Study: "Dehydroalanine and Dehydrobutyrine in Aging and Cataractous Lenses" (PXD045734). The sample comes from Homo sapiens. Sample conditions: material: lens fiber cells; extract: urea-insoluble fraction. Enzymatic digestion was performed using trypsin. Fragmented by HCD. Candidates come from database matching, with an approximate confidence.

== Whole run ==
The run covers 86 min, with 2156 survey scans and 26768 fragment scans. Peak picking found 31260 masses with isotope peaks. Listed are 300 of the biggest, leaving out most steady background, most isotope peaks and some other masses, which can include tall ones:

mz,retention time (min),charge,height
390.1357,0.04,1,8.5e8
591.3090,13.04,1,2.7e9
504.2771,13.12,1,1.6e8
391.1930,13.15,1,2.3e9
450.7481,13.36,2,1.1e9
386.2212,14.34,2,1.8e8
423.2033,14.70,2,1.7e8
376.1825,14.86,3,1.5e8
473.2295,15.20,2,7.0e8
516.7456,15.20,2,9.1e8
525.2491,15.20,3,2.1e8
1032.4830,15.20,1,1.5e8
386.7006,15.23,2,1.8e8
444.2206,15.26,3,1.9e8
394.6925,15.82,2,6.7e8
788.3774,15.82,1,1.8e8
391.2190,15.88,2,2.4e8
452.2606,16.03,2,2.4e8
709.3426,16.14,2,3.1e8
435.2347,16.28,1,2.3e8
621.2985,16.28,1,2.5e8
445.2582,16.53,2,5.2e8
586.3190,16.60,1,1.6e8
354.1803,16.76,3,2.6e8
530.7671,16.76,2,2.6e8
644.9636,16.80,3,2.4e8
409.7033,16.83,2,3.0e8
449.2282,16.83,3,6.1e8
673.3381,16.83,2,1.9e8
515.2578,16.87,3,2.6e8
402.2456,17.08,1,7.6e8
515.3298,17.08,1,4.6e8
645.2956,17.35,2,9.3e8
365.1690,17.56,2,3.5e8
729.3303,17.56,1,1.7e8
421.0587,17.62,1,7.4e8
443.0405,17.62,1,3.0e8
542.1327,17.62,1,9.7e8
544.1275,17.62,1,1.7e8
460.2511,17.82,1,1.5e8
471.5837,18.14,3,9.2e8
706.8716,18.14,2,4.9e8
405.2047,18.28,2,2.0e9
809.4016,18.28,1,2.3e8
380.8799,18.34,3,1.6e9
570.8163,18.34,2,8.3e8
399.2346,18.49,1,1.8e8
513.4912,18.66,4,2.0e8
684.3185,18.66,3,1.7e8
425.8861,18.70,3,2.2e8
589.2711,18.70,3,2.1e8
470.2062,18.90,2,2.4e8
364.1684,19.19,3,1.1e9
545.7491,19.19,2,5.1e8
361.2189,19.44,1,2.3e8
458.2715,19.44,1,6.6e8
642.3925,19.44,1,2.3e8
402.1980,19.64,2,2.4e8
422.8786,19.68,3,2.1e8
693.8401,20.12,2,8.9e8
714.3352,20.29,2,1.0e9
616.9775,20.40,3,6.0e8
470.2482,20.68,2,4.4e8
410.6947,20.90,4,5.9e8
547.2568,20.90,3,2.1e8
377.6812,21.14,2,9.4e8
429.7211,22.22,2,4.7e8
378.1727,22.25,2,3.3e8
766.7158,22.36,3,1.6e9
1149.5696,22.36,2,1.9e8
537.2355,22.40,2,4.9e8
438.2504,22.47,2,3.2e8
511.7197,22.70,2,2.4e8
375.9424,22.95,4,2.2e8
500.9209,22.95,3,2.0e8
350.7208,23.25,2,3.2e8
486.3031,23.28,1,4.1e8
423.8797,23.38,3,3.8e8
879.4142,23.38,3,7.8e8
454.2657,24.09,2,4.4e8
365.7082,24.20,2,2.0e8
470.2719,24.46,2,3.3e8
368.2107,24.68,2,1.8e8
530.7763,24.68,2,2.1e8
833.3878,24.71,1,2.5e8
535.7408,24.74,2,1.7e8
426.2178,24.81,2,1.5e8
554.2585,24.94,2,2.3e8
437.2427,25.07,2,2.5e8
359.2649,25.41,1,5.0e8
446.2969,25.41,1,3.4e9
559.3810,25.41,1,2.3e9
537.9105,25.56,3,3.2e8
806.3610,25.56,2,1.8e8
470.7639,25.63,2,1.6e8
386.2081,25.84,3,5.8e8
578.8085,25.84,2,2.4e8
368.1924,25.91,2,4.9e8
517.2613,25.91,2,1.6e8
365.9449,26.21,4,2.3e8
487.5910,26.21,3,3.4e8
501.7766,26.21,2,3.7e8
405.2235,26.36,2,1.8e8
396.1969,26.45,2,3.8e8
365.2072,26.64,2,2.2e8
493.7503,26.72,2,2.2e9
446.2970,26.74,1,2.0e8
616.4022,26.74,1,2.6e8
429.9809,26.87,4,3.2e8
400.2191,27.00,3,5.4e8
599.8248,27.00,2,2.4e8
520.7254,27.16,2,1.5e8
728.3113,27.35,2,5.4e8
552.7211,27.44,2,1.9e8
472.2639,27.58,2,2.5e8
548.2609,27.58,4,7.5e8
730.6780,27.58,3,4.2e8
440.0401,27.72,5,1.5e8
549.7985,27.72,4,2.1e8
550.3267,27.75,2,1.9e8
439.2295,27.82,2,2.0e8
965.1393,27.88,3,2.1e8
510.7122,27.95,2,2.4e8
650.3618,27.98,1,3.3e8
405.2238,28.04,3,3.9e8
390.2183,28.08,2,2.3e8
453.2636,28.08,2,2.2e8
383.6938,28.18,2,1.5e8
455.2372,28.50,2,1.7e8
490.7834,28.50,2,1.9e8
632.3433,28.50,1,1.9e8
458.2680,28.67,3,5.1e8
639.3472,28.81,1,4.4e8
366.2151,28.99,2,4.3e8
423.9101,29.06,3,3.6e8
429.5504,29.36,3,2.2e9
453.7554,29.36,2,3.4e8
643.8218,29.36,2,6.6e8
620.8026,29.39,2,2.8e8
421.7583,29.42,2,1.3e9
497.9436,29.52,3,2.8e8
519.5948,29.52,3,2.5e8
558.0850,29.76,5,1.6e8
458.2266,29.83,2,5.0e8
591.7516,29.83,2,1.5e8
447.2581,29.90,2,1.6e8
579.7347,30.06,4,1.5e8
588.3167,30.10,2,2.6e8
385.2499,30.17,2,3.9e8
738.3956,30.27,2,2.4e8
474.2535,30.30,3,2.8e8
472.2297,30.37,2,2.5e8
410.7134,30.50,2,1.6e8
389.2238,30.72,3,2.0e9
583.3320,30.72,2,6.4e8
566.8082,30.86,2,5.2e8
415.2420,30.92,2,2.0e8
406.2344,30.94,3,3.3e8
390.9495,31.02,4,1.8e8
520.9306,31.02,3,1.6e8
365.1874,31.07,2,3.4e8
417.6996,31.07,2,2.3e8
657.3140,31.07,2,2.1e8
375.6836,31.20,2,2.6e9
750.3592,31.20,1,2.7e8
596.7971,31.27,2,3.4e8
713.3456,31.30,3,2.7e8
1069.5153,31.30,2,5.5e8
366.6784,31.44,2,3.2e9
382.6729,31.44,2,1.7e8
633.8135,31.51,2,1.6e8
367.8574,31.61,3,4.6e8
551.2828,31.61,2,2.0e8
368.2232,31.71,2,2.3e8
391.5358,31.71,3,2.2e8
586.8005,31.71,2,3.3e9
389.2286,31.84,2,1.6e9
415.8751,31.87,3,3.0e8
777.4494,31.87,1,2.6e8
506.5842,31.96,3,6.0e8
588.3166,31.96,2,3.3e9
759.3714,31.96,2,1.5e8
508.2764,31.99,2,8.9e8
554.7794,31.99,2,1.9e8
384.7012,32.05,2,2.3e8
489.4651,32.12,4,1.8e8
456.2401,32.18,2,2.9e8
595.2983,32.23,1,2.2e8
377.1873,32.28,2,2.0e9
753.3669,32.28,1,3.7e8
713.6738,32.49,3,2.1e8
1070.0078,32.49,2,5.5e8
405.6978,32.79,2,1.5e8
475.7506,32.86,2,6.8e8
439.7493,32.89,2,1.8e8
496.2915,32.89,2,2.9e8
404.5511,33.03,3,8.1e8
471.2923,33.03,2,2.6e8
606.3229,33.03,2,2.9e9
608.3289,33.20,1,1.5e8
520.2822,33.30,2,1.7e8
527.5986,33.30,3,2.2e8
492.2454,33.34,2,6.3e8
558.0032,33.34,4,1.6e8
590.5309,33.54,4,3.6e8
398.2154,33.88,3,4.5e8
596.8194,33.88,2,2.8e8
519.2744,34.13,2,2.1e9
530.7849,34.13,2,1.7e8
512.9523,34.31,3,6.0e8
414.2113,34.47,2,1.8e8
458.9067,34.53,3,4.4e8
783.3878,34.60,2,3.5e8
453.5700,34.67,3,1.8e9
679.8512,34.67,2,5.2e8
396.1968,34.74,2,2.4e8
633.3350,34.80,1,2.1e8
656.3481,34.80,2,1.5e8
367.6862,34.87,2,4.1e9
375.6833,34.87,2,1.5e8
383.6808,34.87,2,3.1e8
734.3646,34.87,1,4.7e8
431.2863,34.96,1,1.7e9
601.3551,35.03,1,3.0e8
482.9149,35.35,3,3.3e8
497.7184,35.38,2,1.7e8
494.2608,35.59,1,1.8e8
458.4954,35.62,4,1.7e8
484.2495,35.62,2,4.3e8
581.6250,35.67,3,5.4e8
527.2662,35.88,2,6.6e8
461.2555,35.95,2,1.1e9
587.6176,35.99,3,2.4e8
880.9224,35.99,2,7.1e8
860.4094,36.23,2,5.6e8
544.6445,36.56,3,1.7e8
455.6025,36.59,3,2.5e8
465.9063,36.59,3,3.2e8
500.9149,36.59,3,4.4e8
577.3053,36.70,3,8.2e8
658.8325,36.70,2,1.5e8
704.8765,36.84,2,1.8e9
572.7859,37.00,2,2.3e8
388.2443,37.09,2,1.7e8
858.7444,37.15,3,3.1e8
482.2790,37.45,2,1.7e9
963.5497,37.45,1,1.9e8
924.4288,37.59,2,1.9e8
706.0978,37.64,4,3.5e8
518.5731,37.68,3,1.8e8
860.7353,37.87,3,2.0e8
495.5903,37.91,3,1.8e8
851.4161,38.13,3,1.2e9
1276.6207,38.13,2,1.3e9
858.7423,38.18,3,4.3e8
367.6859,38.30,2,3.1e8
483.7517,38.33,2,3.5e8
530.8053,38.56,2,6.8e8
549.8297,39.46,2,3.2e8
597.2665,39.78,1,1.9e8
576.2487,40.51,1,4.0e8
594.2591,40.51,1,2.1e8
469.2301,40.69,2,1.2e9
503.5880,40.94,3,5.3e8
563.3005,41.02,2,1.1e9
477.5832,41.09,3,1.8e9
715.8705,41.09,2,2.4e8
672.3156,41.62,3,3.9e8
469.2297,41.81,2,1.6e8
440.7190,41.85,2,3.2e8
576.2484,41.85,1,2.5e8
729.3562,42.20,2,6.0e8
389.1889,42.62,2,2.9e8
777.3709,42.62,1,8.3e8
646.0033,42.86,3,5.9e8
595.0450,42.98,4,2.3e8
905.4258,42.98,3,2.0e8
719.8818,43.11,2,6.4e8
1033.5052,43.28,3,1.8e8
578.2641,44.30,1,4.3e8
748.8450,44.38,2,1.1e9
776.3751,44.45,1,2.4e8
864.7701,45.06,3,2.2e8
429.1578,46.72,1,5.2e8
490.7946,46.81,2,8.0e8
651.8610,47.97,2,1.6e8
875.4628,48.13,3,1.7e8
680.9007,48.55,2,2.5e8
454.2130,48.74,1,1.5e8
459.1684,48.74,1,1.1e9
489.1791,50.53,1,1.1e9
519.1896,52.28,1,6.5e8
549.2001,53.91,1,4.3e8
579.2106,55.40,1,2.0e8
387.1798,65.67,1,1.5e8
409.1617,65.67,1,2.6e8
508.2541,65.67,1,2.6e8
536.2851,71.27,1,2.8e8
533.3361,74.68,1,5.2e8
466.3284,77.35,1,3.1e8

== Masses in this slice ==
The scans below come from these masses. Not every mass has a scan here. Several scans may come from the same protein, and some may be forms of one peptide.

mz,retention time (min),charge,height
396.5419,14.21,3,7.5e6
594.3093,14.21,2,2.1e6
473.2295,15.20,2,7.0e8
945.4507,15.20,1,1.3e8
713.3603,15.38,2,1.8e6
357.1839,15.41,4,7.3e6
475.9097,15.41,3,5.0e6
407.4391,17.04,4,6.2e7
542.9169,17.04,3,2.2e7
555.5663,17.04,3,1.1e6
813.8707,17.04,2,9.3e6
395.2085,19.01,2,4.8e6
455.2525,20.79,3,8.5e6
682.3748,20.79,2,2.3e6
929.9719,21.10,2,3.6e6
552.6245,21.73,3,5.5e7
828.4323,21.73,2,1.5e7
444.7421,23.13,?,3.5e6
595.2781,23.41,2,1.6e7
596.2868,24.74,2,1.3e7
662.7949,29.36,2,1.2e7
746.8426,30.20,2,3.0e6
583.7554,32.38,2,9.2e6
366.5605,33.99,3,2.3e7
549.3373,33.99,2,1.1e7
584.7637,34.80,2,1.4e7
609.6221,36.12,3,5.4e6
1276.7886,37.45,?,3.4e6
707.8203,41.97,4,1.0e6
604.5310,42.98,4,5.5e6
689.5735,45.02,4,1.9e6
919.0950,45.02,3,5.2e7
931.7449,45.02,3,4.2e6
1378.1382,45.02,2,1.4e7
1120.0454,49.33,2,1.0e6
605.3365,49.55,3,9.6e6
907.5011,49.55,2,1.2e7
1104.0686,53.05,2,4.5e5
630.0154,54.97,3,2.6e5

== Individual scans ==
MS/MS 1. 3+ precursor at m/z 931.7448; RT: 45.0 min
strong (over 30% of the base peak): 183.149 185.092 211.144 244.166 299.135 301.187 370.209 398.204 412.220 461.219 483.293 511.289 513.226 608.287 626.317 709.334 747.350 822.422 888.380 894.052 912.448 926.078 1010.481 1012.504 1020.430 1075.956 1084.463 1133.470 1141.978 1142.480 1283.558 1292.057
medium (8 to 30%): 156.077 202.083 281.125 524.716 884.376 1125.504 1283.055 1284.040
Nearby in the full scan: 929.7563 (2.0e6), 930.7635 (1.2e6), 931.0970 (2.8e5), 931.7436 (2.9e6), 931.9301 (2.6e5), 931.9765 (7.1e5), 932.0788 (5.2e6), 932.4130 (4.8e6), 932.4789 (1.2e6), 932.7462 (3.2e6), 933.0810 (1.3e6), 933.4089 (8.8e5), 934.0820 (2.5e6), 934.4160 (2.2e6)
Matches: unidentified

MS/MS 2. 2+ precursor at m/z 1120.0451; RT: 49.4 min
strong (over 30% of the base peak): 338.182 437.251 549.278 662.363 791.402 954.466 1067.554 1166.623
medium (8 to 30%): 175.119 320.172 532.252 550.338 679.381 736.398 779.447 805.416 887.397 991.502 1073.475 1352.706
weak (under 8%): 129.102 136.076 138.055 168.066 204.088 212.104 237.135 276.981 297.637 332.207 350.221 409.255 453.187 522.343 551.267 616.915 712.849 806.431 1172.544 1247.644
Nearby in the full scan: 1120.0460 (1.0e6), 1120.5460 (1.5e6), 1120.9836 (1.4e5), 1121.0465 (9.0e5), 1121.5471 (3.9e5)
Matches:
1. SLHVLEGC(triox)WVLYELPNYR, 55%
2. SLHVLEGC(triox)WVLYELPYNR, 30%
From: Gamma-crystallin C (CRYGC, P07315), if the peptide is right
Ion assignments for the leading candidate: [(136.076, "imm Y"), (175.119, "y1"), (212.104, "PN internal"), (237.135, "HV internal"), (320.172, "b3-H2O"), (338.182, "b3"), (350.221, "LHV internal"), (409.255, "a4"), (437.251, "b4"), (522.343, "a5"), (532.252, "y4-NH3"), (549.278, "y4"), (550.338, "b5"), (662.363, "y5"), (679.381, "b6"), (736.398, "b7"), (791.402, "y6"), (887.397, "b8"), (954.466, "y7"), (1067.554, "y8"), (1073.475, "b9"), (1166.623, "y9"), (1172.544, "b10"), (1352.706, "y10")]

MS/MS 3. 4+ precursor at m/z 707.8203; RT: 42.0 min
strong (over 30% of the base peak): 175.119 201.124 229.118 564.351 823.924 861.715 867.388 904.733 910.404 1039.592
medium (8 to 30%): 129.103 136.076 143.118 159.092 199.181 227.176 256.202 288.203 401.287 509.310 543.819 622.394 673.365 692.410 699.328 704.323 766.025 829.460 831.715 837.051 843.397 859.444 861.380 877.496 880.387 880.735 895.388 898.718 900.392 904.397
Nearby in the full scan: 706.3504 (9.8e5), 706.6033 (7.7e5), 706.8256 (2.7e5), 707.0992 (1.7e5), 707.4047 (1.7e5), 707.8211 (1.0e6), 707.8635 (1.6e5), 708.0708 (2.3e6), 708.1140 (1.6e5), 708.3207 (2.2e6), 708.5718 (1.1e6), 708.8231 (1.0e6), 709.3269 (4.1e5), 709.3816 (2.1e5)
Matches:
1. VESGC(cam)WMLYERPNYQGQQYLLR, carrying a calcium ion in place of two protons (+37.947 Da) at an undetermined site, 40%
From: Gamma-crystallin C (CRYGC, P07315), if the peptide is right
Ion assignments: [(136.076, "imm Y"), (159.092, "imm W"), (175.119, "y1"), (199.181, "LL-CO internal"), (201.124, "a2"), (227.176, "LL internal"), (229.118, "b2"), (288.203, "y2"), (401.287, "y3"), (564.351, "y4"), (692.410, "y5"), (766.025, "y17+++"), (843.397, "y13-NH3++"), (867.388, "y20+++"), (877.496, "y7"), (910.404, "y21+++")]

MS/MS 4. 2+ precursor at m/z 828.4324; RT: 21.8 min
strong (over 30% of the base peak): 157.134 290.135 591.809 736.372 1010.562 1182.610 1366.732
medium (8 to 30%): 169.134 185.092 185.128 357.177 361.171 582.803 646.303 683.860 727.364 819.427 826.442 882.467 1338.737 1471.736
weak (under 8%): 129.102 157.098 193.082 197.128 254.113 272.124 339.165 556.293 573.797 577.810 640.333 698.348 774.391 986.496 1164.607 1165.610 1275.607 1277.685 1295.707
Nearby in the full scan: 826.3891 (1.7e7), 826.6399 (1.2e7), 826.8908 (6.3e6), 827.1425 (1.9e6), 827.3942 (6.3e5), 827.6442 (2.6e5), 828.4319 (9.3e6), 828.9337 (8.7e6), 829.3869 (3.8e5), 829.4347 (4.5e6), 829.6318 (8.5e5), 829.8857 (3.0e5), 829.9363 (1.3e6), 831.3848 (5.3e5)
Matches:
1. AIPVSREEKPTSAPSS, 90%
From: Alpha-crystallin A chain (CRYAA, P02489)
Ion assignments: [(157.098, "PS-CO internal"), (157.134, "a2"), (169.134, "PV-CO internal"), (185.092, "PS internal"), (185.128, "b2"), (193.082, "y2"), (197.128, "PV internal"), (272.124, "y3-H2O"), (290.135, "y3"), (357.177, "PTSA internal"), (361.171, "y4"), (646.303, "y7"), (698.348, "PVSREE internal"), (727.364, "y14-H2O++"), (736.372, "y14++"), (774.391, "y8"), (819.427, "p-H2O++"), (882.467, "b8"), (1010.562, "b9"), (1275.607, "y12"), (1277.685, "b12-H2O"), (1338.737, "a13"), (1366.732, "b13"), (1471.736, "y14")]

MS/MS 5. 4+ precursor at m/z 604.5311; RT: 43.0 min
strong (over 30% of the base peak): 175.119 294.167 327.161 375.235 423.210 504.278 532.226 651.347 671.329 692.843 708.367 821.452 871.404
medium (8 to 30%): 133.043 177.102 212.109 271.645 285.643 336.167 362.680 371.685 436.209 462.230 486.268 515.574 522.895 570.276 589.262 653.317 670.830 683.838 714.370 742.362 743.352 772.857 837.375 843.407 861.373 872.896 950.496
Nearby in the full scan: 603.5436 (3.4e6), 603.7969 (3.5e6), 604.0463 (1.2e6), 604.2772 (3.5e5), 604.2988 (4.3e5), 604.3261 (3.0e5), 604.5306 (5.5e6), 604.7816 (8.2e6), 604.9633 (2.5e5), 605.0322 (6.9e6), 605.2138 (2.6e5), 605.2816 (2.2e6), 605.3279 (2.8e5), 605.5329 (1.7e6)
Matches: unknown

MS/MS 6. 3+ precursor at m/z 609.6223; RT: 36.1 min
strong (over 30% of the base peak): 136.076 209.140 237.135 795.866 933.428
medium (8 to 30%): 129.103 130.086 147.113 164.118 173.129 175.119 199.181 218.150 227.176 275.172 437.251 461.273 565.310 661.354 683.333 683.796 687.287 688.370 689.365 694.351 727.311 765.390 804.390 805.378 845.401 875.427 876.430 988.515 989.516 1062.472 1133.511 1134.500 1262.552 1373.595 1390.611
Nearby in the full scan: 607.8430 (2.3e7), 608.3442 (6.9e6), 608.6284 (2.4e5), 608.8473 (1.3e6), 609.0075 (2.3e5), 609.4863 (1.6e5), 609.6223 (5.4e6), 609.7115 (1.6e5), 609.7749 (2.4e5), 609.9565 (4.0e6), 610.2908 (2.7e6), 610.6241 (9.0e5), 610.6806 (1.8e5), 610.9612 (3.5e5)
Matches:
1. HVSIQEAESYAESVGAK + a sodium ion in place of a proton (+21.982 Da) (site open), 90%
From: Ras-related protein Rab-21 (RAB21, Q9UL25)
Ion assignments: [(129.103, "y1-H2O"), (130.086, "y1-NH3"), (136.076, "imm Y"), (147.113, "y1"), (209.140, "a2"), (218.150, "y2"), (237.135, "b2"), (275.172, "y3"), (437.251, "b4"), (461.273, "y5"), (565.310, "b5"), (661.354, "y7"), (683.796, "b12++"), (694.351, "b6"), (727.311, "b13++"), (765.390, "b7"), (795.866, "y15++"), (845.401, "y16++"), (1062.472, "y10"), (1133.511, "y11"), (1262.552, "y12"), (1373.595, "y13-NH3"), (1390.611, "y13")]

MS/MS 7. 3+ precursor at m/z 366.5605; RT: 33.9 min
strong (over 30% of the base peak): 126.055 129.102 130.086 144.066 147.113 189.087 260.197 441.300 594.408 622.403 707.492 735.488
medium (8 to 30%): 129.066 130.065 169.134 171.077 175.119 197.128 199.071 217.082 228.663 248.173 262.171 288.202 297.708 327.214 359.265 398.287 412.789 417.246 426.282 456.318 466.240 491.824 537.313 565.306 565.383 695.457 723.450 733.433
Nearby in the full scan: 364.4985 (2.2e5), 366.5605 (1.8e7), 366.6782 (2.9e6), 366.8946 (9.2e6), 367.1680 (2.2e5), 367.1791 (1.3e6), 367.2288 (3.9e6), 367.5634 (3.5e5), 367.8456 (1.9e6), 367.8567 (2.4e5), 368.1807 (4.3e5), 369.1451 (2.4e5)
Matches:
1. DTGLRVPVIK, 99%
From: Lens epithelial cell protein LEP503 (LENEP, Q9Y5L5)
Ion assignments: [(129.102, "y1-H2O"), (130.086, "y1-NH3"), (147.113, "y1"), (189.087, "a2"), (199.071, "b2-H2O"), (217.082, "b2"), (228.663, "y4++"), (260.197, "y2"), (327.214, "GLR internal"), (359.265, "y3"), (412.789, "y7++"), (426.282, "GLRV internal"), (441.300, "y8++"), (456.318, "y4"), (491.824, "y9++")]

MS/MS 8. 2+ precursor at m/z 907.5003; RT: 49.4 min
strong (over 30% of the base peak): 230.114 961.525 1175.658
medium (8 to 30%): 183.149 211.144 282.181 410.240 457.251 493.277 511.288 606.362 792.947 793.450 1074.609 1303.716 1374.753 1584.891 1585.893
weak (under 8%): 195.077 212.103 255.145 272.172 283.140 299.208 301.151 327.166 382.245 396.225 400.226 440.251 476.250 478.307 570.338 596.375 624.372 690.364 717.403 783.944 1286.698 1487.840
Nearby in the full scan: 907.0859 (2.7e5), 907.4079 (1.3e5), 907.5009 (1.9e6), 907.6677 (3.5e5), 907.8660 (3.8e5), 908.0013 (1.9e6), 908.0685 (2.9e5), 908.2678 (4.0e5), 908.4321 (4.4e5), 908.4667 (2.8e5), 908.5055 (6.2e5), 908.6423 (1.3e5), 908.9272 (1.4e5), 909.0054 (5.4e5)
Matches:
1. TQPLAQTLPFFLGGAPR, 99%
From: Lens epithelial cell protein LEP503 (LENEP, Q9Y5L5)
Ion assignments: [(183.149, "PL-CO internal"), (211.144, "PL internal"), (212.103, "b2-H2O"), (230.114, "b2"), (255.145, "y2-NH3"), (272.172, "y2"), (282.181, "PLA internal"), (283.140, "GGAP internal"), (301.151, "AQT internal"), (327.166, "b3"), (400.226, "y4"), (410.240, "QPLA internal"), (440.251, "b4"), (457.251, "y5"), (493.277, "b5-H2O"), (511.288, "b5"), (570.338, "y6"), (624.372, "PLAQTL internal"), (717.403, "y7"), (783.944, "y15-H2O++"), (792.947, "y15++"), (793.450, "y15++ M+1"), (961.525, "y9"), (1074.609, "y10"), (1175.658, "y11"), (1286.698, "y12-NH3"), (1303.716, "y12"), (1374.753, "y13"), (1487.840, "y14"), (1584.891, "y15"), (1585.893, "y15 M+1")]

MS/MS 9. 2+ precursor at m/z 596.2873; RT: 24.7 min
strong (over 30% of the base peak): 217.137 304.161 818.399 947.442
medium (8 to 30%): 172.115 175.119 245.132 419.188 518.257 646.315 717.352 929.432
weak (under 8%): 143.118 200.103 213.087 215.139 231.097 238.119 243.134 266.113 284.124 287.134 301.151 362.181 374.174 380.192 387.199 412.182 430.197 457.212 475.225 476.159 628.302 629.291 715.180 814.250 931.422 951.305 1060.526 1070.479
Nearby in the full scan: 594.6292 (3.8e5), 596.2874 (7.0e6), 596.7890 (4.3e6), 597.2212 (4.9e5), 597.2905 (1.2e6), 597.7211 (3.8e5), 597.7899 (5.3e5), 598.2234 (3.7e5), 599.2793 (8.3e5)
Matches:
1. MIETAQVDER, 99%
From: Ras-related protein Rab-21 (RAB21, Q9UL25)
Ion assignments: [(175.119, "y1"), (200.103, "AQ internal"), (213.087, "ET-H2O internal"), (215.139, "IE-CO internal"), (217.137, "a2"), (231.097, "ET internal"), (243.134, "IE internal"), (245.132, "b2"), (287.134, "y2-NH3"), (301.151, "TAQ internal"), (304.161, "y2"), (374.174, "b3"), (419.188, "y3"), (457.212, "b4-H2O"), (475.225, "b4"), (518.257, "y4"), (628.302, "y5-H2O"), (629.291, "y5-NH3"), (646.315, "y5"), (717.352, "y6"), (818.399, "y7"), (929.432, "y8-H2O"), (947.442, "y8"), (1060.526, "y9")]

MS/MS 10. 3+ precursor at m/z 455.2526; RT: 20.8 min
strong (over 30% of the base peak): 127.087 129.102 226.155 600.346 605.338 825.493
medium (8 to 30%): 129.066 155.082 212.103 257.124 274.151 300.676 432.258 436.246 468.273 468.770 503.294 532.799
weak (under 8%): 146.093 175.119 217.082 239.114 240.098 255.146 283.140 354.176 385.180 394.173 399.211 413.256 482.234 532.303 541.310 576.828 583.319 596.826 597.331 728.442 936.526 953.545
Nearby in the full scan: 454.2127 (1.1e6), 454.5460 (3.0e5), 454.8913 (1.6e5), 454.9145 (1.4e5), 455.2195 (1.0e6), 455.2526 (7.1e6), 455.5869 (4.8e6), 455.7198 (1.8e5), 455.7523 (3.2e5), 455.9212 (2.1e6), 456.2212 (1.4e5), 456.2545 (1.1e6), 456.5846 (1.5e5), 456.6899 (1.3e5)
Matches:
1. GPGAQQPKPASLGR, 99%
From: Sphingosine-1-phosphate transporter SPNS2 (SPNS2, Q8IVW8)
Ion assignments: [(127.087, "a2"), (129.066, "GA internal"), (155.082, "b2"), (175.119, "y1"), (212.103, "b3"), (226.155, "PK internal"), (255.146, "a4"), (257.124, "QQ internal"), (283.140, "b4"), (300.676, "y6++"), (354.176, "QQP internal"), (385.180, "GAQQ internal"), (394.173, "b5-NH3"), (432.258, "y4"), (436.246, "y13+++"), (468.273, "y9-H2O++"), (468.770, "y9-NH3++"), (482.234, "PGAQQ internal"), (503.294, "y5"), (532.303, "y10-H2O++"), (532.799, "y10-NH3++"), (541.310, "y10++"), (576.828, "y11++"), (583.319, "y6-NH3"), (596.826, "y12-NH3++"), (597.331, "y12-NH3++ M+1"), (600.346, "y6"), (605.338, "y12++"), (728.442, "y7"), (825.493, "y8"), (936.526, "y9-NH3"), (953.545, "y9")]

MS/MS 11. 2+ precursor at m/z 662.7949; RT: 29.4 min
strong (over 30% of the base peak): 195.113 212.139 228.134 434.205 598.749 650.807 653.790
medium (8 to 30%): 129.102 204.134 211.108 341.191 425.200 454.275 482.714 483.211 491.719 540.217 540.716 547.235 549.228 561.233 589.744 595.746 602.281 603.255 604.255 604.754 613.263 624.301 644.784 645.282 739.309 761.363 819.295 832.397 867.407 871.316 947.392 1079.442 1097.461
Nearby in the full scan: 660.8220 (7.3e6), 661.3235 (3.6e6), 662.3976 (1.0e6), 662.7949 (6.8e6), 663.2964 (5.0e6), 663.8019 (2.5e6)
Matches: unknown

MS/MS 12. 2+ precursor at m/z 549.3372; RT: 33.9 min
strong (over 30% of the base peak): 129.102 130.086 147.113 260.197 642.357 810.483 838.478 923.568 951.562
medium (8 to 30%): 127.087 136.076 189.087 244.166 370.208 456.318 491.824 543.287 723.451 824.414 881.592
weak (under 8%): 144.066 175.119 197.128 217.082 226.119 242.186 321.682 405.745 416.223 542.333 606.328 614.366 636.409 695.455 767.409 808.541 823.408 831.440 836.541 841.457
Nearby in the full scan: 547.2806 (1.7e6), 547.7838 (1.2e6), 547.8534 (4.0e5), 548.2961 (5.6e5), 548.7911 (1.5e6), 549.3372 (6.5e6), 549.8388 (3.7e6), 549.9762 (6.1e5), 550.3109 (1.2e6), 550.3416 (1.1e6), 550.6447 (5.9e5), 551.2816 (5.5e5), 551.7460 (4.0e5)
Same neutral mass as scan 7, at another charge and at about the same time. The peaks in common include scan 7's b2, y1, y2, y4 and y9++.
Matches:
1. DTGLRVPVIK, 99%
From: Lens epithelial cell protein LEP503 (LENEP, Q9Y5L5)
Ion assignments: [(129.102, "y1-H2O"), (130.086, "y1-NH3"), (147.113, "y1"), (189.087, "a2"), (197.128, "VP internal"), (217.082, "b2"), (242.186, "y2-H2O"), (260.197, "y2"), (321.682, "b6++"), (370.208, "b7++"), (456.318, "y4"), (491.824, "y9++"), (543.287, "b5"), (614.366, "a6"), (642.357, "b6"), (810.483, "a8"), (838.478, "b8"), (881.592, "y8"), (923.568, "a9"), (951.562, "b9")]

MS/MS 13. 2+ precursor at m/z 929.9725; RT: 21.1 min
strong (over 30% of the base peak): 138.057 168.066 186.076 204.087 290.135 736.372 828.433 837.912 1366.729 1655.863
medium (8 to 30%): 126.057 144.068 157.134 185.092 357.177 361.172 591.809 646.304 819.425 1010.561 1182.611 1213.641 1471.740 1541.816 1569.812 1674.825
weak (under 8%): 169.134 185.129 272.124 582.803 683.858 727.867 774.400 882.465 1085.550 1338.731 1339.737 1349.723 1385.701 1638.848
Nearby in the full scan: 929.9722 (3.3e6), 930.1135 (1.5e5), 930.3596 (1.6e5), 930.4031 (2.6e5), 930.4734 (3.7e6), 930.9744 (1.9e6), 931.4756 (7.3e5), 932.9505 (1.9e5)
Matches: no peptide assigned

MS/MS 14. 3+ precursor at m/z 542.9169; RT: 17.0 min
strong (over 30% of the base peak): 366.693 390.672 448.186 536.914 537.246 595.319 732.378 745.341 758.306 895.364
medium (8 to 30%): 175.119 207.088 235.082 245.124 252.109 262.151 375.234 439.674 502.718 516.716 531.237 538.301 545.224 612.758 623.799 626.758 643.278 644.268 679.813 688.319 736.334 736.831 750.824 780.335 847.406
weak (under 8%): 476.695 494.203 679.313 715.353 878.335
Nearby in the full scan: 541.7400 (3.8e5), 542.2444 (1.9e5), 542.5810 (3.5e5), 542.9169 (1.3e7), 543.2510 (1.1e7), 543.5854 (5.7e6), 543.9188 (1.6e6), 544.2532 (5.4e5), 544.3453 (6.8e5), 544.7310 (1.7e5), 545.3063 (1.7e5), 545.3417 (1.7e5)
Matches:
1. HNERQDDHGYISR, 99%
From: Alpha-crystallin A chain (CRYAA, P02489)
Ion assignments: [(175.119, "y1"), (235.082, "b2-NH3"), (245.124, "y2-NH3"), (252.109, "b2"), (262.151, "y2"), (366.693, "y6++"), (375.234, "y3"), (390.672, "b6++"), (439.674, "b7-NH3++"), (448.186, "b7++"), (516.716, "b8++"), (536.914, "p-H2O+++"), (537.246, "p-H2O+++ M+1"), (538.301, "y4"), (545.224, "b9++"), (595.319, "y5"), (623.799, "y10++"), (626.758, "b10++"), (679.313, "y11-H2O++"), (679.813, "y11-NH3++"), (688.319, "y11++"), (715.353, "y6-NH3"), (732.378, "y6"), (736.334, "y12-H2O++"), (736.831, "y12-NH3++"), (745.341, "y12++"), (780.335, "b6"), (847.406, "y7"), (878.335, "b7-NH3"), (895.364, "b7")]

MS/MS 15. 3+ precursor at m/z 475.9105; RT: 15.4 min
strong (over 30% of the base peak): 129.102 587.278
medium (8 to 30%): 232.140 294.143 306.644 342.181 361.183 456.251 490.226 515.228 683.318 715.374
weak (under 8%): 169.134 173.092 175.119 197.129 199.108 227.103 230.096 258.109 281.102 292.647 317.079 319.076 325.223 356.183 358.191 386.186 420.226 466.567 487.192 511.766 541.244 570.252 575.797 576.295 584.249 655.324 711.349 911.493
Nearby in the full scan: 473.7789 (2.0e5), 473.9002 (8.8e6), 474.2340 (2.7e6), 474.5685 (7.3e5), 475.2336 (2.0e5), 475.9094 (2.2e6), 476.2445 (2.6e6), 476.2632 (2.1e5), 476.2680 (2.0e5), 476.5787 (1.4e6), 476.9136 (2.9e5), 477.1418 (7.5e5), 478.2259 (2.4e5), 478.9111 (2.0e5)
Matches:
1. M(ox)KQE(-h2o)PVKPEEGR, 90%
From: Transforming protein RhoA (RHOA, P61586)
Ion assignments: [(169.134, "PV-CO internal"), (175.119, "y1"), (197.129, "PV internal"), (199.108, "PE-CO internal"), (227.103, "PE internal"), (232.140, "y2"), (294.143, "y5++"), (306.644, "b5++"), (325.223, "PVK internal"), (358.191, "y6++"), (361.183, "y3"), (386.186, "b3-H2O"), (420.226, "b7++"), (456.251, "y8++"), (490.226, "y4"), (511.766, "y9++"), (515.228, "b4"), (570.252, "y5-NH3"), (575.797, "y10++"), (587.278, "y5"), (711.349, "b6"), (715.374, "y6"), (911.493, "y8")]

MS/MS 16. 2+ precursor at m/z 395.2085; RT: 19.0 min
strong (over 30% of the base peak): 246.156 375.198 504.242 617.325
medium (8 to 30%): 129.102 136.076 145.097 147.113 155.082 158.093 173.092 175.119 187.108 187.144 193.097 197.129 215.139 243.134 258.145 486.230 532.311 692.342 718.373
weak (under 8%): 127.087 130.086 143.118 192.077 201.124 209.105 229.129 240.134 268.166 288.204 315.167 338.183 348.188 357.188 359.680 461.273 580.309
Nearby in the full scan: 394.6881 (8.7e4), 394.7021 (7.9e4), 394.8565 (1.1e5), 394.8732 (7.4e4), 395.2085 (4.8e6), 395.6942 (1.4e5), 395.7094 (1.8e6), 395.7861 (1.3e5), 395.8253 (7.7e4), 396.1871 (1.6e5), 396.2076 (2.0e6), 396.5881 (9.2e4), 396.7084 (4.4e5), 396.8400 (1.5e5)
Matches:
1. ATLEEAR, 99%
From: Puromycin-sensitive aminopeptidase (NPEPPS, P55786)
Ion assignments: [(145.097, "a2"), (155.082, "b2-H2O"), (158.093, "y1-NH3"), (173.092, "b2"), (175.119, "y1"), (187.144, "TL-CO internal"), (197.129, "TL-H2O internal"), (215.139, "TL internal"), (229.129, "y2-NH3"), (243.134, "LE internal"), (246.156, "y2"), (268.166, "b3-H2O"), (357.188, "y3-H2O"), (375.198, "y3"), (486.230, "y4-H2O"), (504.242, "y4"), (617.325, "y5"), (718.373, "y6")]

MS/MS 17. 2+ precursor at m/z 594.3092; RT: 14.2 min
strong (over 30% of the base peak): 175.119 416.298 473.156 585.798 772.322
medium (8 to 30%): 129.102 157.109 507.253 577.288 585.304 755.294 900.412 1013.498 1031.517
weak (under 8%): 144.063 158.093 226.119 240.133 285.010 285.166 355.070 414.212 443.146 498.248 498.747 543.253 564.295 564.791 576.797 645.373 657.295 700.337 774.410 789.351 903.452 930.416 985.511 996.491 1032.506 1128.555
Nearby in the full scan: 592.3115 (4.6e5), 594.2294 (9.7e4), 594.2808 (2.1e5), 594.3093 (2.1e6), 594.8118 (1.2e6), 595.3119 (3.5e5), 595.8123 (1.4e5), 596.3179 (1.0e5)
Matches:
1. RQEENDKLR, 99%
From: Spectrin alpha chain, non-erythrocytic 1 (SPTAN1, Q13813)
Ion assignments: [(157.109, "y1-H2O"), (158.093, "y1-NH3"), (175.119, "y1"), (285.166, "b2"), (414.212, "b3"), (416.298, "y3"), (498.248, "b8-H2O++"), (498.747, "b8-NH3++"), (507.253, "b8++"), (543.253, "b4"), (585.304, "p-H2O++"), (585.798, "p-NH3++"), (645.373, "y5"), (657.295, "b5"), (755.294, "b6-NH3"), (772.322, "b6"), (774.410, "y6"), (900.412, "b7"), (903.452, "y7"), (985.511, "a8"), (1013.498, "b8"), (1031.517, "y8")]

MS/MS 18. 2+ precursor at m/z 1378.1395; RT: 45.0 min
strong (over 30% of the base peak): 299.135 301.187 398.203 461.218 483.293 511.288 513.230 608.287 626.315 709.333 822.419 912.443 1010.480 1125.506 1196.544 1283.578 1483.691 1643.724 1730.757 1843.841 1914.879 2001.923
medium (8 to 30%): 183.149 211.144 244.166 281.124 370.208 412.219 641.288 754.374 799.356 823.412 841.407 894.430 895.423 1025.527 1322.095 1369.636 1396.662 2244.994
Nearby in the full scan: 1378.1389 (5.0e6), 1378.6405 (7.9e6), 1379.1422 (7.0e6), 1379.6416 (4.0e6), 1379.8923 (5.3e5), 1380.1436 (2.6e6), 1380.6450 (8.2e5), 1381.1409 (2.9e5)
Matches:
1. LPSNVDQSALSC(cam)SLSADGMLTFC(cam)GPK, 99%
From: Alpha-crystallin A chain (CRYAA, P02489)
Ion assignments: [(183.149, "a2"), (211.144, "b2"), (244.166, "y2"), (281.124, "PSN-H2O internal"), (299.135, "PSN internal"), (301.187, "y3"), (398.203, "PSNV internal"), (412.219, "b4"), (461.218, "y4"), (483.293, "a5"), (511.288, "b5"), (513.230, "PSNVD internal"), (608.287, "y5"), (626.315, "b6"), (641.288, "PSNVDQ internal"), (709.333, "y6"), (754.374, "b7"), (822.419, "y7"), (841.407, "b8"), (894.430, "b9-H2O"), (895.423, "b9-NH3"), (912.443, "b9"), (1010.480, "y9"), (1025.527, "b10"), (1125.506, "y10"), (1196.544, "y11"), (1283.578, "y12"), (1369.636, "p-NH3++"), (1396.662, "y13"), (1483.691, "y14"), (1643.724, "y15"), (1730.757, "y16"), (1843.841, "y17"), (1914.879, "y18"), (2001.923, "y19"), (2244.994, "y21")]

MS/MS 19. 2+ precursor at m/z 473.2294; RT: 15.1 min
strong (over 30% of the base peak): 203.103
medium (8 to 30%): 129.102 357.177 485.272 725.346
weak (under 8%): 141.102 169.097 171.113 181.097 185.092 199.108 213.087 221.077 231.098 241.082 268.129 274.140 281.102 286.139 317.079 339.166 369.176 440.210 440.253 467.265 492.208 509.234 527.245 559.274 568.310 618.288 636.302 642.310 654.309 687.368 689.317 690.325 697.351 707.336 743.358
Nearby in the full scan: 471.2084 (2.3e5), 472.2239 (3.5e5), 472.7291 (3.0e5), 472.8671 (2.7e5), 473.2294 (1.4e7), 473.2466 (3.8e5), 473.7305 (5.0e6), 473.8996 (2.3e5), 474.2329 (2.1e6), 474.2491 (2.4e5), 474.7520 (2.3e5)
Matches:
1. EEKPTSAPS, 99%
From: Alpha-crystallin A chain (CRYAA, P02489)
Ion assignments: [(141.102, "AP-CO internal"), (169.097, "AP internal"), (171.113, "PT-CO internal"), (181.097, "PT-H2O internal"), (185.092, "y2-H2O"), (199.108, "PT internal"), (203.103, "y2"), (231.098, "a2"), (241.082, "b2-H2O"), (268.129, "PTS-H2O internal"), (274.140, "y3"), (286.139, "PTS internal"), (357.177, "PTSA internal"), (369.176, "b3-H2O"), (559.274, "y6"), (654.309, "b6-H2O"), (687.368, "y7"), (725.346, "b7-H2O"), (743.358, "b7")]

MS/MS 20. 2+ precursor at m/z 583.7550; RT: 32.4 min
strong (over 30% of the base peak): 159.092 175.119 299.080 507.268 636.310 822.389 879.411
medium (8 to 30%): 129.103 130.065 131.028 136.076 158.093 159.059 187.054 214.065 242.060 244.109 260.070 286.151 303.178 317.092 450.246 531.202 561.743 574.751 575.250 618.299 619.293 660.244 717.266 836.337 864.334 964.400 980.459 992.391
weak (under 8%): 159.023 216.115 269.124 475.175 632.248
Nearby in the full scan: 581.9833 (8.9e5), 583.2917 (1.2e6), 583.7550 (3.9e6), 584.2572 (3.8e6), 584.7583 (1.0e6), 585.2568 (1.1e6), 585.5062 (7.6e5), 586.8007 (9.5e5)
Matches: unassigned

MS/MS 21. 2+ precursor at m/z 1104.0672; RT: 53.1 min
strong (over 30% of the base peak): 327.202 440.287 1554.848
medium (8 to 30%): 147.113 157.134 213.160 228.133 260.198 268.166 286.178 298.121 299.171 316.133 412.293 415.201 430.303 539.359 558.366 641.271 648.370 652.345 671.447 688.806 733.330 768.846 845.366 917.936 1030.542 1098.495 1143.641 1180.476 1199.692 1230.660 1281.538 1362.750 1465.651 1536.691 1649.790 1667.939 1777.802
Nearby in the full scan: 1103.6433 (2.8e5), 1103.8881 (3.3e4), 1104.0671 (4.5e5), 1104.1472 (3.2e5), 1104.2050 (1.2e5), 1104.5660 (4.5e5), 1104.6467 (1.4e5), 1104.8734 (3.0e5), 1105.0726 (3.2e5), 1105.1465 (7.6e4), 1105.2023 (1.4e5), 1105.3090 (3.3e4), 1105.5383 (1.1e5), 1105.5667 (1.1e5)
Matches:
1. M(ox)TLVASED(-h2o)YGDTLAAIQGLLK, 30%
2. M(ox)T(-h2o)LVASEDYGDTLAAIQGLLK, 25%
3. M(ox)TLVASE(-h2o)DYGDTLAAIQGLLK, 25%
4. M(ox)TLVAS(-h2o)EDYGDTLAAIQGLLK, 10%
From: Spectrin alpha chain, non-erythrocytic 1 (SPTAN1, Q13813)
Ion assignments for the leading candidate: [(147.113, "y1"), (260.198, "y2"), (268.166, "TLA-H2O internal"), (286.178, "TLA internal"), (299.171, "IQG internal"), (412.293, "y4-H2O"), (430.303, "y4"), (558.366, "y5"), (671.447, "y6"), (845.366, "b8"), (1030.542, "y20++"), (1180.476, "b11"), (1199.692, "y12"), (1281.538, "b12"), (1362.750, "y13"), (1465.651, "b14"), (1536.691, "b15"), (1649.790, "b16"), (1777.802, "b17")]

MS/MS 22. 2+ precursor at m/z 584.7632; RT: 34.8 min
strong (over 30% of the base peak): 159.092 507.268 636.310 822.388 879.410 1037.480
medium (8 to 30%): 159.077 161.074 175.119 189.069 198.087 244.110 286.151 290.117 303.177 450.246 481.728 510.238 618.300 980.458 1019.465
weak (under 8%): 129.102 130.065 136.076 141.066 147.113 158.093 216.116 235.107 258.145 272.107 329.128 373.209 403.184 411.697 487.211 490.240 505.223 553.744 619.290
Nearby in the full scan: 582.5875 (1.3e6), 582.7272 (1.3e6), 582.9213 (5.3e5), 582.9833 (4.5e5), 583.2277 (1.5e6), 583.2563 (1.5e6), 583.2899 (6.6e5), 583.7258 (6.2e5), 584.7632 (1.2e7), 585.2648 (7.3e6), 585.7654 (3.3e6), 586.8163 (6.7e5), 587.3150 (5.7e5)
Matches:
1. MGTGWEGFQR, 99%
From: Lens epithelial cell protein LEP503 (LENEP, Q9Y5L5)
Ion assignments: [(141.066, "GT-H2O internal"), (158.093, "y1-NH3"), (159.077, "GT internal"), (159.092, "imm W"), (161.074, "a2"), (175.119, "y1"), (189.069, "b2"), (244.110, "GW internal"), (272.107, "b3-H2O"), (286.151, "y2-NH3"), (290.117, "b3"), (303.177, "y2"), (329.128, "b4-H2O"), (403.184, "y6-NH3++"), (411.697, "y6++"), (450.246, "y3"), (481.728, "y8-H2O++"), (490.240, "y4-NH3"), (507.268, "y4"), (510.238, "y9-H2O++"), (618.300, "y5-H2O"), (619.290, "y5-NH3"), (636.310, "y5"), (822.388, "y6"), (879.410, "y7"), (980.458, "y8"), (1019.465, "y9-H2O"), (1037.480, "y9")]

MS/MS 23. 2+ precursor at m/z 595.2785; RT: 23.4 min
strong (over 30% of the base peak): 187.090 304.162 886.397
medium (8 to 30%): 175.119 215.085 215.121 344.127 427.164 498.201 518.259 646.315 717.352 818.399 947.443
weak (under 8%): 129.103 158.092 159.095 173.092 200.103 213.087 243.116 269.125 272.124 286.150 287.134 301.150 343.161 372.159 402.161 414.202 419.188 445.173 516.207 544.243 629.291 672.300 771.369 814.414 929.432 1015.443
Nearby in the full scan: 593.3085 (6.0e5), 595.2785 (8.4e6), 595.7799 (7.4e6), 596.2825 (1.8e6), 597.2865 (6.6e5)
Matches: unidentified

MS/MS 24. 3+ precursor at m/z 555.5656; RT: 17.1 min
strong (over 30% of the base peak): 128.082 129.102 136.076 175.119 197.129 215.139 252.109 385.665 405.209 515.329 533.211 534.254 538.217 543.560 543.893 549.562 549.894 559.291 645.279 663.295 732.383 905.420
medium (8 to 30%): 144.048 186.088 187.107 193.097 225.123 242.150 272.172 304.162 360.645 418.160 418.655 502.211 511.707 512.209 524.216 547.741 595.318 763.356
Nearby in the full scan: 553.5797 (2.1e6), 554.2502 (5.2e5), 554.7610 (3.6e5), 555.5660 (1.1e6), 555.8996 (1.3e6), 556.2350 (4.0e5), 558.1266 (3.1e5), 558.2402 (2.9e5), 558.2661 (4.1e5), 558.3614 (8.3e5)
Matches:
1. HNERQDDHGYISR with a calcium ion in place of two protons (+37.947 Da) (unlocalised), 40%
From: Alpha-crystallin A chain (CRYAA, P02489), if the peptide is right
Ion assignments: [(136.076, "imm Y"), (175.119, "y1"), (252.109, "b2"), (549.562, "p-H2O+++"), (549.894, "p-NH3+++"), (595.318, "y5"), (732.383, "y6")]

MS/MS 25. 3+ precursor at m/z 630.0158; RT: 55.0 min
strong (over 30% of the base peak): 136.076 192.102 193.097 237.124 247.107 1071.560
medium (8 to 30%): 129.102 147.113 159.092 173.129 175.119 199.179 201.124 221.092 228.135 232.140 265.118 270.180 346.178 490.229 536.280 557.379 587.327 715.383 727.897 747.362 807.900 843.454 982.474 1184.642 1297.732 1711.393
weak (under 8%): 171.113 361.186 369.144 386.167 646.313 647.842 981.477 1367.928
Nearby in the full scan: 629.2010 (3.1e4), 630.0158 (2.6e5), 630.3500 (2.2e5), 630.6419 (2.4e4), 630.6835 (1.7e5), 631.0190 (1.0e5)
Matches:
1. YTVAGVLLDIQQHFGVK, 99%
From: Sphingosine-1-phosphate transporter SPNS2 (SPNS2, Q8IVW8)
Ion assignments: [(129.102, "y1-H2O"), (136.076, "imm Y"), (147.113, "y1"), (171.113, "VA internal"), (173.129, "TV-CO internal"), (201.124, "TV internal"), (228.135, "VAG internal"), (237.124, "a2"), (247.107, "b2-H2O"), (265.118, "b2"), (270.180, "GVL internal"), (346.178, "b3-H2O"), (536.280, "y9++"), (587.327, "y5"), (715.383, "y6"), (843.454, "y7"), (1071.560, "y9"), (1184.642, "y10"), (1297.732, "y11")]

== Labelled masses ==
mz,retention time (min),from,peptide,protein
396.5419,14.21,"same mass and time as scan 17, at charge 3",RQEENDKLR,SPTAN1
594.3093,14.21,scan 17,RQEENDKLR,SPTAN1
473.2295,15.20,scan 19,EEKPTSAPS,CRYAA
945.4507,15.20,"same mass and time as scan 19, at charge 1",EEKPTSAPS,CRYAA
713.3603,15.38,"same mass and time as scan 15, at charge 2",M(ox)KQE(-h2o)PVKPEEGR,RHOA
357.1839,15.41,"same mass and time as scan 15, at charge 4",M(ox)KQE(-h2o)PVKPEEGR,RHOA
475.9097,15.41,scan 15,M(ox)KQE(-h2o)PVKPEEGR,RHOA
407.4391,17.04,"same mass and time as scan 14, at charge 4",HNERQDDHGYISR,CRYAA
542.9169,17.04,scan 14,HNERQDDHGYISR,CRYAA
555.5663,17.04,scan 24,HNERQDDHGYISR + a calcium ion in place of two protons (+37.947 Da) (site open) (only a guess),"CRYAA, if the peptide is right"
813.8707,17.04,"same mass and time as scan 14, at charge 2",HNERQDDHGYISR,CRYAA
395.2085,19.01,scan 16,ATLEEAR,NPEPPS
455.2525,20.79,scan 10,GPGAQQPKPASLGR,SPNS2
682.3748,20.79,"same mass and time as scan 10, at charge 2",GPGAQQPKPASLGR,SPNS2
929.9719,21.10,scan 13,unassigned,-
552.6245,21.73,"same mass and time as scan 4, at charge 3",AIPVSREEKPTSAPSS,CRYAA
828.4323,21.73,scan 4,AIPVSREEKPTSAPSS,CRYAA
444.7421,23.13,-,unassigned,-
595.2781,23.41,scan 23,unassigned,-
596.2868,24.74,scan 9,MIETAQVDER,RAB21
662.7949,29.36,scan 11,unassigned,-
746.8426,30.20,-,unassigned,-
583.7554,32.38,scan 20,unassigned,-
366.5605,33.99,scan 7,DTGLRVPVIK,LENEP
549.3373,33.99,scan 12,DTGLRVPVIK,LENEP
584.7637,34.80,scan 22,MGTGWEGFQR,LENEP
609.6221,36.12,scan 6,HVSIQEAESYAESVGAK with a sodium ion in place of a proton (+21.982 Da) (unlocalised),RAB21
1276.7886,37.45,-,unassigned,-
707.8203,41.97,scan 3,"VESGC(cam)WMLYERPNYQGQQYLLR, carrying a calcium ion in place of two protons (+37.947 Da) at an undetermined site (only a guess)","CRYGC, if the peptide is right"
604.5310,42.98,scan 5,unassigned,-
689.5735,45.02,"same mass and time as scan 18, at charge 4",LPSNVDQSALSC(cam)SLSADGMLTFC(cam)GPK,CRYAA
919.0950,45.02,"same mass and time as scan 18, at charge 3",LPSNVDQSALSC(cam)SLSADGMLTFC(cam)GPK,CRYAA
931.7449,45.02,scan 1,unassigned,-
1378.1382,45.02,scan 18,LPSNVDQSALSC(cam)SLSADGMLTFC(cam)GPK,CRYAA
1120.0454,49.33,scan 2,SLHVLEGC(triox)WVLYELPNYR (uncertain),"CRYGC, if the peptide is right"
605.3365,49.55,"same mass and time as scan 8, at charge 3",TQPLAQTLPFFLGGAPR,LENEP
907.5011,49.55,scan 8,TQPLAQTLPFFLGGAPR,LENEP
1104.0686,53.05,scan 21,M(ox)TLVASED(-h2o)YGDTLAAIQGLLK (site uncertain),SPTAN1
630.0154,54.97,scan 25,YTVAGVLLDIQQHFGVK,SPNS2

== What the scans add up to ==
- Scans 4, 14, 18 and 19: 4 peptides of Alpha-crystallin A chain (CRYAA, P02489). These scans cover residues 100-112, 120-145 and 158-173 of its 173 residues. Scan 24 may belong here too.
- Scans 6 and 9: 2 peptides of Ras-related protein Rab-21 (RAB21, Q9UL25). These scans cover residues 141-157 and 180-189 of its 225 residues.
- Scans 7, 8, 12 and 22: 3 peptides of Lens epithelial cell protein LEP503 (LENEP, Q9Y5L5). These scans cover residues 5-41 of its 61 residues.
- Scans 10 and 25: 2 peptides of Sphingosine-1-phosphate transporter SPNS2 (SPNS2, Q8IVW8). These scans cover residues 86-99 and 120-136 of its 549 residues.
- Scans 17 and 21: 2 peptides of Spectrin alpha chain, non-erythrocytic 1 (SPTAN1, Q13813). These scans cover residues 1890-1910 and 2199-2207 of its 2472 residues.